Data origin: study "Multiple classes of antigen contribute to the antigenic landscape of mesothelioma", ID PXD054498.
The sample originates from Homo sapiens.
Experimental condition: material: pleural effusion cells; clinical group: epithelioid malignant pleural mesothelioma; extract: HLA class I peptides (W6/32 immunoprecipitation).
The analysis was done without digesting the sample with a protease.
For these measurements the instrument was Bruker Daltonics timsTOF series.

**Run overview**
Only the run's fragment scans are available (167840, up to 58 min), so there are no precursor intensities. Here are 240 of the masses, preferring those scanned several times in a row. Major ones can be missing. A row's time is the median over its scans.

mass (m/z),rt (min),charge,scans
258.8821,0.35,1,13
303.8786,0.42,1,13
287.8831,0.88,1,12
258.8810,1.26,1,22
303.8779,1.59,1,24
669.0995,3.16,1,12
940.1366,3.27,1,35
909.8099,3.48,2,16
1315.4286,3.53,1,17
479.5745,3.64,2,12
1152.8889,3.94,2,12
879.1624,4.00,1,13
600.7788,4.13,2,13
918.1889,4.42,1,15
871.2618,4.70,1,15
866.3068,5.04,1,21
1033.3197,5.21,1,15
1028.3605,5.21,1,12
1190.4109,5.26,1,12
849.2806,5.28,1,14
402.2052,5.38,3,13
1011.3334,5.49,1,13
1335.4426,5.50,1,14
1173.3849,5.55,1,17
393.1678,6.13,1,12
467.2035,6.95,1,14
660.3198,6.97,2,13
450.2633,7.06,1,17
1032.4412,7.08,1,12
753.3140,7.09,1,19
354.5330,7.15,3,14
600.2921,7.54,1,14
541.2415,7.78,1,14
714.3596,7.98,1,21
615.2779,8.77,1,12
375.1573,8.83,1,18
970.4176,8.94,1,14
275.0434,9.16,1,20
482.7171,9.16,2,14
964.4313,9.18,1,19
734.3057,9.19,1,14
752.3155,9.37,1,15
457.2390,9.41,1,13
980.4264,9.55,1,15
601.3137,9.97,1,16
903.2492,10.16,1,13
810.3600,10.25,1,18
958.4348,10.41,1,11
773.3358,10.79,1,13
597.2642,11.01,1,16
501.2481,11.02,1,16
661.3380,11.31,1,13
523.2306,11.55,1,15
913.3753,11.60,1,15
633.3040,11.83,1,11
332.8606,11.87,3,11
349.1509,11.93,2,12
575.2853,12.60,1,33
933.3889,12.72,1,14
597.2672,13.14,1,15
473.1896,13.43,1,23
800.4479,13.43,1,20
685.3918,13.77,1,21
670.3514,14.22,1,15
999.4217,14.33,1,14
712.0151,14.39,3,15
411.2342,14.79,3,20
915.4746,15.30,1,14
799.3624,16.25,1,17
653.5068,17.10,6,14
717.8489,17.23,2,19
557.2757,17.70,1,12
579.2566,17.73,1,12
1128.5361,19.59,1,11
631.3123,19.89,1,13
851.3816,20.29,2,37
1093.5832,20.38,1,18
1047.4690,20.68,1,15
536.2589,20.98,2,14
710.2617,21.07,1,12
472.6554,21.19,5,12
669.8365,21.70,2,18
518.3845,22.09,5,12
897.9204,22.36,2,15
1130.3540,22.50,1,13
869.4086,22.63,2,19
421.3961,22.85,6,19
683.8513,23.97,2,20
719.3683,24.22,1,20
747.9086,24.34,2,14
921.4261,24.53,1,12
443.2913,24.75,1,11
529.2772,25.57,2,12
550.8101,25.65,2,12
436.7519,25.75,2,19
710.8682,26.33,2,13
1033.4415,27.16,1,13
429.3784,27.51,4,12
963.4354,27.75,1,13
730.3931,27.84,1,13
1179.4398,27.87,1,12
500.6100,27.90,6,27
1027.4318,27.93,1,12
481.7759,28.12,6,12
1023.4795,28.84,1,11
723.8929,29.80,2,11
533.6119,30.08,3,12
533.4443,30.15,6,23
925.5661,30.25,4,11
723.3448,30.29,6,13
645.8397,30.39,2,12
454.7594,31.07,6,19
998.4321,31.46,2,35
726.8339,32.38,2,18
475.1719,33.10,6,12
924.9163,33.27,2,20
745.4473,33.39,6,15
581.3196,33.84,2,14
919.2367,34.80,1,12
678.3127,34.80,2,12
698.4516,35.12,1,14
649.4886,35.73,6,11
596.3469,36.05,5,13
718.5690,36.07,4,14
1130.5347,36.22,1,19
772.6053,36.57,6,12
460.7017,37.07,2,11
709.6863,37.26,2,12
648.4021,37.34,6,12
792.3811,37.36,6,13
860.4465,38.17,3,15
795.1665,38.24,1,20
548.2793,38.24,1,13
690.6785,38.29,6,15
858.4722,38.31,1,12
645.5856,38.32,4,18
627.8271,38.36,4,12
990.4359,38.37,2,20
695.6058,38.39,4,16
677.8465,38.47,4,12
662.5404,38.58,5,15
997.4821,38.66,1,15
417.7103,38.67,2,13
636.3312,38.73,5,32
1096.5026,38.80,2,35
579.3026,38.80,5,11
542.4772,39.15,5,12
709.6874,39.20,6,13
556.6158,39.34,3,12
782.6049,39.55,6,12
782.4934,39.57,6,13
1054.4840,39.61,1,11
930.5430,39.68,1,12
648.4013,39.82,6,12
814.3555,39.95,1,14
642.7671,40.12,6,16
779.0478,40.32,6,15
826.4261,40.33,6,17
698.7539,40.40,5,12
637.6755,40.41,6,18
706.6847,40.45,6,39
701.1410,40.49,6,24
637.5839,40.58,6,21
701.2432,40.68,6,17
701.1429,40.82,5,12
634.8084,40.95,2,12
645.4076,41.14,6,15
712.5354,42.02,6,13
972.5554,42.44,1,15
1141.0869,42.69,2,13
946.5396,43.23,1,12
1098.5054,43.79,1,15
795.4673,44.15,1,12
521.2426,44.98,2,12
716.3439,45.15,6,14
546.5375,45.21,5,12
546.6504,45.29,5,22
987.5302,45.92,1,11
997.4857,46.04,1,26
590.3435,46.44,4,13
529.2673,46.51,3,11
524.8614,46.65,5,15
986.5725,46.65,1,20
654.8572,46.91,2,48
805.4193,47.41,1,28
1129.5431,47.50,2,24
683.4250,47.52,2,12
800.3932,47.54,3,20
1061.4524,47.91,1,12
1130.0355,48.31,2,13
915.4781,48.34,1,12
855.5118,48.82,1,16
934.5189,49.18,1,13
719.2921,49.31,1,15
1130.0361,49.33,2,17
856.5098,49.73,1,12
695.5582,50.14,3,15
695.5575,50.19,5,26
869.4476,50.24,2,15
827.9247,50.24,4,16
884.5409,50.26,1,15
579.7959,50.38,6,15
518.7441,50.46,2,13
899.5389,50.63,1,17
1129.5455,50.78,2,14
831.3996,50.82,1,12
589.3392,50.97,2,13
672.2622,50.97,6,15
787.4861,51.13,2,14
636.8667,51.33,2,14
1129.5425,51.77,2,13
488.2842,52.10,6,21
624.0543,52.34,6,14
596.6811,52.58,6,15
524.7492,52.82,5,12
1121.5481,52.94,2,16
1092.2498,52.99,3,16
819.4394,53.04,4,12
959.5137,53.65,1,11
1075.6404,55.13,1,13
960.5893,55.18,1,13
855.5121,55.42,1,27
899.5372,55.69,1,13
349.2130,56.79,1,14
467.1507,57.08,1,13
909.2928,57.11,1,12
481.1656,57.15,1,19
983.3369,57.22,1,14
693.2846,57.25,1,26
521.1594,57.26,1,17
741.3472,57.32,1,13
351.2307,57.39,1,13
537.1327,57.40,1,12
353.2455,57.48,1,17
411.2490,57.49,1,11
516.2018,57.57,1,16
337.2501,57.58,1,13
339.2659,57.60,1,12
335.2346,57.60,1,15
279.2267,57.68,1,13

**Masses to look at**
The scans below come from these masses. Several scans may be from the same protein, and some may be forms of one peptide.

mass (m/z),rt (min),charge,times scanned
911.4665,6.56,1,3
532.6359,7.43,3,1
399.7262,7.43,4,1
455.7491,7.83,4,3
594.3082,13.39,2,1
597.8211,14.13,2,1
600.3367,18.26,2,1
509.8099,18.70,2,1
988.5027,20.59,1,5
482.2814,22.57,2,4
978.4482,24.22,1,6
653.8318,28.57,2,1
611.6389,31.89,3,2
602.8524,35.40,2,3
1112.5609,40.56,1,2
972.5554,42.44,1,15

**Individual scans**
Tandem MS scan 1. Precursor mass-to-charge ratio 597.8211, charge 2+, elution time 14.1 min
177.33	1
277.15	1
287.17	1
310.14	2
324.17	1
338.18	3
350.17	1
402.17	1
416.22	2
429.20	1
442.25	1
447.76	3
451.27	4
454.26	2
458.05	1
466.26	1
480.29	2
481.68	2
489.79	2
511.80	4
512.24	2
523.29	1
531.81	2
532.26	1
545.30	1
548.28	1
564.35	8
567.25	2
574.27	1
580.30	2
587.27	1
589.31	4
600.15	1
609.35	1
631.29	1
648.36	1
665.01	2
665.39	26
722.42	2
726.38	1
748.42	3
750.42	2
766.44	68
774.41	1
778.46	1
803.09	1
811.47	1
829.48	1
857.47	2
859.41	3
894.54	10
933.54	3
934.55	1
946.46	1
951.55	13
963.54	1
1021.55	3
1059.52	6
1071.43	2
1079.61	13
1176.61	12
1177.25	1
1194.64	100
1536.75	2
Annotated peaks: 287.17 -> internal GKT; 338.18 -> y2; 429.20 -> b5; 447.76 -> y7^2+; 451.27 -> y3; 511.80 -> y9^2+; 512.24 -> b6-H2O; 564.35 -> y4; 589.31 -> parent-NH3^2+; 631.29 -> b7; 648.36 -> y5-NH3; 665.39 -> y5; 726.38 -> b8-H2O; 748.42 -> y6-H2O; 766.44 -> y6; 829.48 -> a9; 857.47 -> b9; 894.54 -> y7; 933.54 -> y8-H2O; 934.55 -> y8-H2O isotope; 951.55 -> y8; 1079.61 -> y10; 1194.64 -> parent
Peptide matches:
  DGAGKTTILYR, almost certain

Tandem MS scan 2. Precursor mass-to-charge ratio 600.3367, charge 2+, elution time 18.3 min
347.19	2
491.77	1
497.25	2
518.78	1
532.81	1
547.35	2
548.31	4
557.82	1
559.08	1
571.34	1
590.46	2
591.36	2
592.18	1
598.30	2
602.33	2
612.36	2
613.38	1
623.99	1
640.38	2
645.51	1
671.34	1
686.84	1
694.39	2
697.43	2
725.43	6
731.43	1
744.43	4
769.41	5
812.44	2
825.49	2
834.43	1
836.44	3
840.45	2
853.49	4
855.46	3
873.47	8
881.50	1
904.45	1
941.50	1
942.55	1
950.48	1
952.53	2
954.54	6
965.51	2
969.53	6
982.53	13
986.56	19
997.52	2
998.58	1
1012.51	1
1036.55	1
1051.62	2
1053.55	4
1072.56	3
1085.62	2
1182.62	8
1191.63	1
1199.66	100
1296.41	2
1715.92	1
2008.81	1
Annotated peaks: 347.19 -> y3; 491.77 -> b8^2+; 697.43 -> a6; 725.43 -> b6; 744.43 -> y6; 825.49 -> a7; 853.49 -> b7; 855.46 -> y7-H2O; 873.47 -> y7; 954.54 -> a8; 965.51 -> b8-NH3; 969.53 -> y8-NH3; 982.53 -> b8; 986.56 -> y8; 1036.55 -> b9-NH3; 1053.55 -> b9; 1085.62 -> y9; 1199.66 -> parent
Peptide matches:
  NVIERLQEAK, almost certain

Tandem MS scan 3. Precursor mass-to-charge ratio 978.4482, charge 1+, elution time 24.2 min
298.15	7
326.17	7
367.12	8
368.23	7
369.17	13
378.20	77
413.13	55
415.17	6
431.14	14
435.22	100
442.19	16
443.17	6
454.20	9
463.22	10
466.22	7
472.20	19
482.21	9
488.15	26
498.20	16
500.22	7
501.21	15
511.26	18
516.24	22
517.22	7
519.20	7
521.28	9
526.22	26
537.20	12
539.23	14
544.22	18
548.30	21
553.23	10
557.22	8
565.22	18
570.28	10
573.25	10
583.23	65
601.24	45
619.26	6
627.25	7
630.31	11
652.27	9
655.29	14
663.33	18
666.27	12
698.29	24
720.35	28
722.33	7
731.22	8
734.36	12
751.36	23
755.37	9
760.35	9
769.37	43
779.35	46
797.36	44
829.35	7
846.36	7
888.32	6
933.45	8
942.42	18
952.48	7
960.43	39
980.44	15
Annotated peaks: 378.20 -> y3; 413.13 -> b4-H2O; 431.14 -> b4; 435.22 -> y4; 544.22 -> b5; 548.30 -> y5; 573.25 -> a6; 583.23 -> b6-H2O; 601.24 -> b6; 663.33 -> y6; 698.29 -> b7; 720.35 -> y7; 769.37 -> a8; 779.35 -> b8-H2O; 797.36 -> b8; 960.43 -> parent-H2O
Peptide matches:
  EEGDLGPVY, highly likely

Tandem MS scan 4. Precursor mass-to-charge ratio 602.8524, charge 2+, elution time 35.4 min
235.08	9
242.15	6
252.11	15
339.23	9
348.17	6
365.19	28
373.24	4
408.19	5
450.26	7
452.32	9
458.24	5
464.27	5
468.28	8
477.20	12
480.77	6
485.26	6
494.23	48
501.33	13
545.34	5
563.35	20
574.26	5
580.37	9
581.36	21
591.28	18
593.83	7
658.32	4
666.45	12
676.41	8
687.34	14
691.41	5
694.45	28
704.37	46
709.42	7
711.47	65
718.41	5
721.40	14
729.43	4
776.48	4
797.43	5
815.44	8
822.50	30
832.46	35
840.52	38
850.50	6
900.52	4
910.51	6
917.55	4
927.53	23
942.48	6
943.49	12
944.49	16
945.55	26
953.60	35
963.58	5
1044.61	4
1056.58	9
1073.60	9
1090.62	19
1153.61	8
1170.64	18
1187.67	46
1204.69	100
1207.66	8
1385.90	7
Annotated peaks: 235.08 -> b2-NH3; 242.15 -> y2-H2O; 252.11 -> b2; 339.23 -> internal PLK; 348.17 -> b3-NH3; 365.19 -> b3; 373.24 -> y3; 452.32 -> internal PLKI; 464.27 -> b8-H2O^2+; 468.28 -> internal EPLK; 477.20 -> b4-NH3; 494.23 -> b4; 501.33 -> y4; 574.26 -> b5-NH3; 580.37 -> internal PLKIQ; 591.28 -> b5; 687.34 -> b6-NH3; 694.45 -> y6-NH3; 704.37 -> b6; 711.47 -> y6; 815.44 -> b7-NH3; 822.50 -> y7-H2O; 832.46 -> b7; 840.52 -> y7; 917.55 -> a8; 927.53 -> b8-H2O; 945.55 -> b8; 953.60 -> y8; 1056.58 -> b9-NH3; 1073.60 -> b9; 1204.69 -> parent
Peptide matches:
  NHIEPLKIQL, almost certain

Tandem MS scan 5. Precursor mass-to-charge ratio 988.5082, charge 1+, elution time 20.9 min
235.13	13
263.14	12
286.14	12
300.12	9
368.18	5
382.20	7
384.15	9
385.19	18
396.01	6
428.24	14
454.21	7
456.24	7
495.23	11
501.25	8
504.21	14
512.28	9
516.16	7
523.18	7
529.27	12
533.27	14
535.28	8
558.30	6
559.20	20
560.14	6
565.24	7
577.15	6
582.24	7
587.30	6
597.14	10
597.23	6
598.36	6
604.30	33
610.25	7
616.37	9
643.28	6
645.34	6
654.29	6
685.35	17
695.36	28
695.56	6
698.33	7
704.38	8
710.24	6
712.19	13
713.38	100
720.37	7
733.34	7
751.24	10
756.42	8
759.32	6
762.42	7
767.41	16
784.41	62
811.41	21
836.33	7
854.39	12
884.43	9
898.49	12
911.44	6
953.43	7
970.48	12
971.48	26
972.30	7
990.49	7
Annotated peaks: 286.14 -> b3; 385.19 -> b4; 456.24 -> b5; 533.27 -> y4; 604.30 -> y5; 685.35 -> y6-H2O; 695.36 -> b7-H2O; 713.38 -> b7; 756.42 -> a8; 767.41 -> b8-NH3; 784.41 -> b8; 970.48 -> parent-H2O; 971.48 -> parent-NH3
Peptide matches:
  DAVVAKEAW, almost certain

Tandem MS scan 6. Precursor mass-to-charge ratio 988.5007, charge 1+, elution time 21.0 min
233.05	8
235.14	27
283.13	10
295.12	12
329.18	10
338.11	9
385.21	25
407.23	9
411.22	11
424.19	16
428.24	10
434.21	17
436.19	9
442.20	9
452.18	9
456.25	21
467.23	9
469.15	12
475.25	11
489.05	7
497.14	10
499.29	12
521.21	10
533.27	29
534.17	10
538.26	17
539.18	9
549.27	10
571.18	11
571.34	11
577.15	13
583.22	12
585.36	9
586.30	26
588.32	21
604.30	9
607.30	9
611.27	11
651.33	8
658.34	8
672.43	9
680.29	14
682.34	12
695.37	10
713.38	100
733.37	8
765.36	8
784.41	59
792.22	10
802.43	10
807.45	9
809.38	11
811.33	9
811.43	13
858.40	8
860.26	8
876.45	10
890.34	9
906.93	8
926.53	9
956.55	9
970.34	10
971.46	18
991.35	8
Same precursor as scan 5 and at about the same time. Shared peaks include scan 5's b5, b7, b8, y4 and y5.
Annotated peaks: 329.18 -> internal AKE; 385.21 -> b4; 428.24 -> a5; 456.25 -> b5; 533.27 -> y4; 586.30 -> y5-H2O; 604.30 -> y5; 695.37 -> b7-H2O; 713.38 -> b7; 784.41 -> b8; 802.43 -> y7; 971.46 -> parent-NH3
Peptide matches:
  DAVVAKEAW, almost certain

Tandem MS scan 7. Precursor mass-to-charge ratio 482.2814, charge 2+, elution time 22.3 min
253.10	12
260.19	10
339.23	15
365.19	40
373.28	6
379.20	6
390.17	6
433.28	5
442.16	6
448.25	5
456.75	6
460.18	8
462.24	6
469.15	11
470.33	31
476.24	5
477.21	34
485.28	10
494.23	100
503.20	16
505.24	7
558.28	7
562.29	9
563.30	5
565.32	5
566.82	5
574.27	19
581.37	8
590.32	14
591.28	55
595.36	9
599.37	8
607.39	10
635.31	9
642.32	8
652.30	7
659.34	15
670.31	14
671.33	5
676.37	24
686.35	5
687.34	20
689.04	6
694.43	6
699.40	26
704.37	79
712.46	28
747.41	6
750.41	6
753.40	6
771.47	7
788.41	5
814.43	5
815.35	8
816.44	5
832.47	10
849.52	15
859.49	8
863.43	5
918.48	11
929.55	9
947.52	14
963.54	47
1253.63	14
Compared with scan 4, this peptide measures about 241.14 Da lighter. Shared peaks include that scan's b3, b4, b5, b6 and b7. Moved by the same mass: scan 4's y4 to 260.19 (y2 here), y6 to 470.33 (y4 here), y7 to 599.37 (y5 here), y8 to 712.46 (y6 here).
Annotated peaks: 260.19 -> y2; 339.23 -> internal PLK; 365.19 -> b3; 373.28 -> y3; 470.33 -> y4; 477.21 -> b4-NH3; 494.23 -> b4; 574.27 -> b5-NH3; 581.37 -> y5-H2O; 591.28 -> b5; 599.37 -> y5; 676.37 -> a6; 686.35 -> b6-H2O; 687.34 -> b6-NH3; 694.43 -> y6-H2O; 704.37 -> b6; 712.46 -> y6; 814.43 -> b7-H2O; 832.47 -> b7; 849.52 -> y7; 963.54 -> parent
Peptide matches:
  NHIEPLKI, almost certain

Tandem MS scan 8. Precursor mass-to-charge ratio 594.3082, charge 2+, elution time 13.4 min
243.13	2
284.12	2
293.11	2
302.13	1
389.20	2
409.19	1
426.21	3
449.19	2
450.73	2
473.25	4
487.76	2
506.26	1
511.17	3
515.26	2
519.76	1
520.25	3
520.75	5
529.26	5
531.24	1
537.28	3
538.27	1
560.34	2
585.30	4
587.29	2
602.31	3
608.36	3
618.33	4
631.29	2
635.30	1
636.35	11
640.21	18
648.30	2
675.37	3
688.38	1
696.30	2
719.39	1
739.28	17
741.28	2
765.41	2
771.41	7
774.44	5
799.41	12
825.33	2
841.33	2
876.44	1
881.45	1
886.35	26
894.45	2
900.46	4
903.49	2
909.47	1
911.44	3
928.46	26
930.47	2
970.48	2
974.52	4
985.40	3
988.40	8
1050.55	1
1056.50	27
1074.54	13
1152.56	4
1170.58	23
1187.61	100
Annotated peaks: 243.13 -> y2-NH3; 389.20 -> y3; 409.19 -> b3; 506.26 -> internal DKVY; 519.76 -> b8-H2O^2+; 520.25 -> b4-NH3; 537.28 -> b4; 585.30 -> parent-H2O^2+; 608.36 -> a5; 618.33 -> b5-H2O; 636.35 -> b5; 771.41 -> a6; 799.41 -> b6; 876.44 -> y7-H2O; 894.45 -> y7; 900.46 -> a7; 911.44 -> b7-NH3; 928.46 -> b7; 1050.55 -> y8; 1187.61 -> parent
Peptide matches:
  HRDKVYEQL, almost certain

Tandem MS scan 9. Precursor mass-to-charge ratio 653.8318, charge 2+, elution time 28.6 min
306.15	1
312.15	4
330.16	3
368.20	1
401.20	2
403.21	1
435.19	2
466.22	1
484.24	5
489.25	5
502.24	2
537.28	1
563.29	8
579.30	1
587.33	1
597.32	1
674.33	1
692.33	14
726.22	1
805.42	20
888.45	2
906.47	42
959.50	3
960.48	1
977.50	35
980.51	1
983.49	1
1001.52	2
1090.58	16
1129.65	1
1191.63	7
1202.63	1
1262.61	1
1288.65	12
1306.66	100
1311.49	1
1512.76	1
Annotated peaks: 306.15 -> y2; 312.15 -> b3-H2O; 330.16 -> b3; 401.20 -> b4; 403.21 -> y6^2+; 435.19 -> y3; 484.24 -> b5-H2O; 489.25 -> y8^2+; 502.24 -> b5; 537.28 -> y9-NH3^2+; 563.29 -> y4; 597.32 -> b6-H2O; 674.33 -> y5-H2O; 692.33 -> y5; 805.42 -> y6; 888.45 -> y7-H2O; 906.47 -> y7; 959.50 -> y8-H2O; 960.48 -> y8-NH3; 977.50 -> y8; 983.49 -> b9-H2O; 1001.52 -> b9; 1090.58 -> y9; 1191.63 -> y10; 1306.66 -> parent
Peptide matches:
  DTIATIEKEMR, almost certain

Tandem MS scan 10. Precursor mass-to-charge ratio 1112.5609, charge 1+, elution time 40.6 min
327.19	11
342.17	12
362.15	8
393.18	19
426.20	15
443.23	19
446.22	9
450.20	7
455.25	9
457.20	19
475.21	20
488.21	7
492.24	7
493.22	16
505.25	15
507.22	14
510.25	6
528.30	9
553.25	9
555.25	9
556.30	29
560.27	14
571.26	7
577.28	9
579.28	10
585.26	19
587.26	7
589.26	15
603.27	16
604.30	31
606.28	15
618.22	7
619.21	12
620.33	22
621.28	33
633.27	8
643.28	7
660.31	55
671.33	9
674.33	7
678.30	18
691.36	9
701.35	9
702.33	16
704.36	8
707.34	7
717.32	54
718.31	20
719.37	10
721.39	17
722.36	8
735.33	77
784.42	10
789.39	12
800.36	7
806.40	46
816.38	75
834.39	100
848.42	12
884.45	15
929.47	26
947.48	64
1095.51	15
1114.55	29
Annotated peaks: 342.17 -> internal QGGV; 393.18 -> internal YTQ; 492.24 -> internal VYTQ; 493.22 -> b4; 603.27 -> b5-H2O; 620.33 -> y6; 621.28 -> b5; 678.30 -> b6; 704.36 -> y7-NH3; 717.32 -> b7-H2O; 718.31 -> b7-NH3; 721.39 -> y7; 735.33 -> b7; 806.40 -> a8; 816.38 -> b8-H2O; 834.39 -> b8; 884.45 -> y8; 929.47 -> b9-H2O; 947.48 -> b9
Peptide matches:
  EVYTQGGVIF, almost certain

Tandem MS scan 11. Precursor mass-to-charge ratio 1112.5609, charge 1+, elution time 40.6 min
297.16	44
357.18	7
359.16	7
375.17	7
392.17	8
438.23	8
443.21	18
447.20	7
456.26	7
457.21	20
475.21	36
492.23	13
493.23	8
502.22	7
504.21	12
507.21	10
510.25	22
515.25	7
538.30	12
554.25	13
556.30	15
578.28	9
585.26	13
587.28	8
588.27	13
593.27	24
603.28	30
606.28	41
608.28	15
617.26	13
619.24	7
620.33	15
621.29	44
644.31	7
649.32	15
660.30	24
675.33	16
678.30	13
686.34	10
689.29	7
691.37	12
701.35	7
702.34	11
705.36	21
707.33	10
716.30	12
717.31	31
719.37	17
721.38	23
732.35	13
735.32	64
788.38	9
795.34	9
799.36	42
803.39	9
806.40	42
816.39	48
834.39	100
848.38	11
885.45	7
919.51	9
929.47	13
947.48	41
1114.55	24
Same precursor as scan 10 and at about the same time. Shared peaks include scan 10's b4, b5, b6, b7, b8, b9, y6 and y7.
Annotated peaks: 493.23 -> b4; 603.28 -> b5-H2O; 620.33 -> y6; 621.29 -> b5; 660.30 -> b6-H2O; 678.30 -> b6; 707.33 -> a7; 717.31 -> b7-H2O; 721.38 -> y7; 735.32 -> b7; 806.40 -> a8; 816.39 -> b8-H2O; 834.39 -> b8; 929.47 -> b9-H2O; 947.48 -> b9
Peptide matches:
  EVYTQGGVIF, almost certain

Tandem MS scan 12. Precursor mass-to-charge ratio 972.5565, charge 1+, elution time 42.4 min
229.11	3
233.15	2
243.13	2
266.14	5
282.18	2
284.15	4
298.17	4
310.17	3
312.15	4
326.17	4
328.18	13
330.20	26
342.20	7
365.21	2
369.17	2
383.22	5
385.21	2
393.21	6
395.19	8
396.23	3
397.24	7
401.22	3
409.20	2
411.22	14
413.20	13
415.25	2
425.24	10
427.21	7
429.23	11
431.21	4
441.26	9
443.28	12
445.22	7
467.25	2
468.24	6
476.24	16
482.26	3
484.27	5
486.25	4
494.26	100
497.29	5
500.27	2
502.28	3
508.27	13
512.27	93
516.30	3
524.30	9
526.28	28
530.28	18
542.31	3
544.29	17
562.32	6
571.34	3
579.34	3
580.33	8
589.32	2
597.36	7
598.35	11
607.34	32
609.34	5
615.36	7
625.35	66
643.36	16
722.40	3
Annotated peaks: 229.11 -> b2; 233.15 -> y2; 328.18 -> b3; 330.20 -> y3; 411.22 -> b4-H2O; 415.25 -> internal VTTI; 429.23 -> b4; 443.28 -> y4; 502.28 -> a5; 512.27 -> b5-H2O; 530.28 -> b5; 615.36 -> a6; 625.35 -> b6-H2O; 643.36 -> b6; 722.40 -> b7-H2O
Peptide matches:
  EVVTTIPTI, almost certain

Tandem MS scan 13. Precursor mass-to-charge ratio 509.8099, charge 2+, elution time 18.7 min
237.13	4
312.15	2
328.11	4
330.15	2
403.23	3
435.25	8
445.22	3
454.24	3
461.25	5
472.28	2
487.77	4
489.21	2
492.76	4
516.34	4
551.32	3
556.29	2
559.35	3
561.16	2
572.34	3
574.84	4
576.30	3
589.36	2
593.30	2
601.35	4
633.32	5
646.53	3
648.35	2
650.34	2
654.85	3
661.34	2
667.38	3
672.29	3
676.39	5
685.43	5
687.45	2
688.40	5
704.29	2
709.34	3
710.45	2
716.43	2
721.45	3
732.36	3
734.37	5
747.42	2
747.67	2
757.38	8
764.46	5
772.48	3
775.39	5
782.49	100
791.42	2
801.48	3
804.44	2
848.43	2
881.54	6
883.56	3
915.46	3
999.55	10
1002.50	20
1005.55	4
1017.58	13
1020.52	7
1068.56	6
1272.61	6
Annotated peaks: 237.13 -> b2; 572.34 -> y5; 685.43 -> y6; 716.43 -> b7; 782.49 -> y7; 881.54 -> y8
Peptide matches:
  HVPLGVIQR, highly likely

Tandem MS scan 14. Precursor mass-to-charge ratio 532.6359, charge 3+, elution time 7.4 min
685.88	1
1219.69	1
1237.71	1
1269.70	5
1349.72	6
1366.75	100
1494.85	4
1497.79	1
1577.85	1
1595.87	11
Annotated peaks: 1269.70 -> y10; 1349.72 -> y11-NH3; 1366.75 -> y11; 1494.85 -> y12
Peptide matches:
  TKPYVRSKGRKFE, highly likely

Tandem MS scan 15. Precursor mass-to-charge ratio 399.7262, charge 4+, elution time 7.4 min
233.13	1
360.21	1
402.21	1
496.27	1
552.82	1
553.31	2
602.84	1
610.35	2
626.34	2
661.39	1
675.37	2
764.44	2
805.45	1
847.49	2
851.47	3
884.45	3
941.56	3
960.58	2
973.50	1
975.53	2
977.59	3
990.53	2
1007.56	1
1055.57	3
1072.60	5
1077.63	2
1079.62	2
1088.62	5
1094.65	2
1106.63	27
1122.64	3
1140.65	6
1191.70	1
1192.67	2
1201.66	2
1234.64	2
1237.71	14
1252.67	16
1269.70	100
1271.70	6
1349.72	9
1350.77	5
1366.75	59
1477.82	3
Annotated peaks: 626.34 -> y10-H2O^2+; 675.37 -> y11-NH3^2+; 764.44 -> y6; 851.47 -> y7; 990.53 -> y8-NH3; 1007.56 -> y8; 1088.62 -> y9-H2O; 1106.63 -> y9; 1252.67 -> y10-NH3; 1269.70 -> y10; 1349.72 -> y11-NH3; 1366.75 -> y11; 1477.82 -> y12-NH3
Peptide matches:
  TKPYVRSKGRKFE, almost certain

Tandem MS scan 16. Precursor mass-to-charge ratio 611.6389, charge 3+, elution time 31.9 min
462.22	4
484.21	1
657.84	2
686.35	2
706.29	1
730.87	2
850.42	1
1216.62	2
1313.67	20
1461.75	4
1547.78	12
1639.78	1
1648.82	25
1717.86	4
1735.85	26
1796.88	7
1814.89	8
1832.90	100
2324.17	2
Annotated peaks: no ion series assigned
Peptide matches: no peptide assigned

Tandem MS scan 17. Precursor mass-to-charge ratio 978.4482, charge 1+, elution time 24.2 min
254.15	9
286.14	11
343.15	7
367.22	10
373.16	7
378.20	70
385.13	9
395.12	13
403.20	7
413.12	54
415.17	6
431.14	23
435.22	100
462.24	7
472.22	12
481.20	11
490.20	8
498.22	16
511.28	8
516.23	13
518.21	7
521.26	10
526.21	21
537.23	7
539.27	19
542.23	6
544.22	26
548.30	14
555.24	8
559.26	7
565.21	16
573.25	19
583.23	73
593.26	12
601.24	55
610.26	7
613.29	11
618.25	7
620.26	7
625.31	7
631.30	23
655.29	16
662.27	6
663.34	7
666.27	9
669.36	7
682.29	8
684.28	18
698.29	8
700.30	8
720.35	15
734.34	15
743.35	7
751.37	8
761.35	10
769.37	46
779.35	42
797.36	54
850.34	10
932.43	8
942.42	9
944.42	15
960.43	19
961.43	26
The same precursor as scan 3 and at about the same time. The peaks in common include that scan's b6, b7, b8, y3, y4, y5, y6 and y7.
Annotated peaks: 254.15 -> internal GPV; 286.14 -> internal GDL; 343.15 -> internal GDLG; 378.20 -> y3; 413.12 -> b4-H2O; 415.17 -> internal EGDL; 431.14 -> b4; 435.22 -> y4; 516.23 -> a5; 526.21 -> b5-H2O; 544.22 -> b5; 548.30 -> y5; 573.25 -> a6; 583.23 -> b6-H2O; 601.24 -> b6; 663.34 -> y6; 698.29 -> b7; 720.35 -> y7; 769.37 -> a8; 779.35 -> b8-H2O; 797.36 -> b8; 960.43 -> parent-H2O; 961.43 -> parent-NH3
Peptide matches:
  EEGDLGPVY, highly likely

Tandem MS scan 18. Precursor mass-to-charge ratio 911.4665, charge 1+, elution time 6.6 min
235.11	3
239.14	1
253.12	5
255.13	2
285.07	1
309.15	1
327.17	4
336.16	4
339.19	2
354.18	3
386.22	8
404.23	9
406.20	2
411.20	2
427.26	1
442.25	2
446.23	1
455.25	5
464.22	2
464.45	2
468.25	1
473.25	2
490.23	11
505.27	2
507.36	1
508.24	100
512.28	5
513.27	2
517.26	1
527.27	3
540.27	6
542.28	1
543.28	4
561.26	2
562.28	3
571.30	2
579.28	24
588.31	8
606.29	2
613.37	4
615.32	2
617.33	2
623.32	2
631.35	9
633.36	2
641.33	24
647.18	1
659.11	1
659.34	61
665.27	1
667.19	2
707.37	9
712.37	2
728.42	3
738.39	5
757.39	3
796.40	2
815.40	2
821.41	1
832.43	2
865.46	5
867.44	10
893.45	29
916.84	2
Annotated peaks: 253.12 -> y2; 327.17 -> internal APGT; 336.16 -> y3-H2O; 354.18 -> y3; 386.22 -> b4-H2O; 404.23 -> b4; 411.20 -> y4; 490.23 -> y5-H2O; 508.24 -> y5; 540.27 -> b6-H2O; 561.26 -> y6-H2O; 579.28 -> y6; 631.35 -> a7; 641.33 -> b7-H2O; 659.34 -> b7; 707.37 -> y7; 738.39 -> b8-H2O; 893.45 -> parent-H2O
Peptide matches:
  FGKAPGTPH, almost certain

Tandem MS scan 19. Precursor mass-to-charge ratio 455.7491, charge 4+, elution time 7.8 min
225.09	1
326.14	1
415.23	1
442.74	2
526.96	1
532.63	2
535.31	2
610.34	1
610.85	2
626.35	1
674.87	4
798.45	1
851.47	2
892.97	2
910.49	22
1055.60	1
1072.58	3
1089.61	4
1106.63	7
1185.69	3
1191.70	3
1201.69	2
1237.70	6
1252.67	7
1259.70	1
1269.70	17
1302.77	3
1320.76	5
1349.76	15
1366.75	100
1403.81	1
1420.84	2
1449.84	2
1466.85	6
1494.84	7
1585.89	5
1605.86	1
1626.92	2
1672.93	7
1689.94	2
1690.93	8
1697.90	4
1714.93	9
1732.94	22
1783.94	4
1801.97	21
Against scan 14, the neutral mass is about 224.08 Da heavier. The peaks in common include scan 14's y10, y11 and y12.
Annotated peaks: 225.09 -> b2; 326.14 -> b3; 532.63 -> y13^3+; 626.35 -> y10-H2O^2+; 674.87 -> y11-H2O^2+; 798.45 -> y13^2+; 851.47 -> y7; 910.49 -> parent^2+; 1089.61 -> y9-NH3; 1106.63 -> y9; 1252.67 -> y10-NH3; 1269.70 -> y10; 1366.75 -> y11; 1494.84 -> y12; 1672.93 -> b14; 1714.93 -> y14-H2O; 1732.94 -> y14
Peptide matches:
  SHTKPYVRSKGRKFE, almost certain

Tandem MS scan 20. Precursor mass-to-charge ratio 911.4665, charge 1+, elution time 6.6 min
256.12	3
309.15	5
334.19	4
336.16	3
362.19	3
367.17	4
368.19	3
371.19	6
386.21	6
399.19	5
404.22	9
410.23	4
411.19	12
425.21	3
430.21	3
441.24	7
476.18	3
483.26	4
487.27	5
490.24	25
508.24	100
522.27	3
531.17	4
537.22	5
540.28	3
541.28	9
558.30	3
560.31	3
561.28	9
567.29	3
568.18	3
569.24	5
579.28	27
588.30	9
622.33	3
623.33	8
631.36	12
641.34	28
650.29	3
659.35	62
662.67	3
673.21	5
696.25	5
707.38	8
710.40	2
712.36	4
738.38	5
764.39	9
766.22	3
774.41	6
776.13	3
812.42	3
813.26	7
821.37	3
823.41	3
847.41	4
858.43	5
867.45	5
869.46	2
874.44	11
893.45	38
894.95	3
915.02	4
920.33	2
Same precursor as scan 18 and at about the same time. Recurring here: that scan's b4, b7, y4, y5, y6 and y7.
Annotated peaks: 256.12 -> internal PGT; 336.16 -> y3-H2O; 386.21 -> b4-H2O; 404.22 -> b4; 411.19 -> y4; 483.26 -> b5-H2O; 490.24 -> y5-H2O; 508.24 -> y5; 540.28 -> b6-H2O; 541.28 -> b6-NH3; 558.30 -> b6; 561.28 -> y6-H2O; 579.28 -> y6; 641.34 -> b7-H2O; 659.35 -> b7; 707.38 -> y7; 738.38 -> b8-H2O; 764.39 -> y8; 893.45 -> parent-H2O
Peptide matches:
  FGKAPGTPH, almost certain

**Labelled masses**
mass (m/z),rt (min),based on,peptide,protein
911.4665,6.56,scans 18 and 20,FGKAPGTPH,RPL18
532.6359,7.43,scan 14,TKPYVRSKGRKFE,RPL18
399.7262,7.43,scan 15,TKPYVRSKGRKFE,RPL18
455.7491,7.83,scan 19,SHTKPYVRSKGRKFE,RPL18
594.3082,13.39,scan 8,HRDKVYEQL,UXT
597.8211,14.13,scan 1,DGAGKTTILYR,ARL1
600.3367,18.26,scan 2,NVIERLQEAK,UXT
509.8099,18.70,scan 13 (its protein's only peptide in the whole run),HVPLGVIQR,AUP1 (rests on one peptide)
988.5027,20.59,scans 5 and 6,DAVVAKEAW,USP4
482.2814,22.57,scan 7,NHIEPLKI,TYMS
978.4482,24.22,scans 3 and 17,EEGDLGPVY,TYMS
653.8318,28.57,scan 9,DTIATIEKEMR,USP4
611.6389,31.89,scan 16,unknown,-
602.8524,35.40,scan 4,NHIEPLKIQL,TYMS
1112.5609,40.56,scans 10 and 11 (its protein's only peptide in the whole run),EVYTQGGVIF,ERCC4 (rests on one peptide)
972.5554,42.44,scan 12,EVVTTIPTI,ARL1

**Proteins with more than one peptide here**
- Scans 1 and 12: 2 peptides of ADP-ribosylation factor-like protein 1 (ARL1, P40616). These scans cover residues 26-36 and 41-49 of its 181 residues.
- Scans 2 and 8: 2 peptides of Protein UXT (UXT, Q9UBK9). These scans cover residues 38-46 and 54-63 of its 157 residues.
- Scans 3, 4, 7 and 17: 3 peptides of Thymidylate synthase (TYMS, P04818). These scans cover residues 127-135 and 260-269 of its 313 residues.
- Scans 5, 6 and 9: 2 peptides of Ubiquitin carboxyl-terminal hydrolase 4 (USP4, Q13107). These scans cover residues 160-170 and 428-436 of its 963 residues.
- Scans 14, 15, 18, 19 and 20: 3 peptides of Large ribosomal subunit protein eL18 (RPL18, Q07020). These scans cover residues 152-175 of its 188 residues.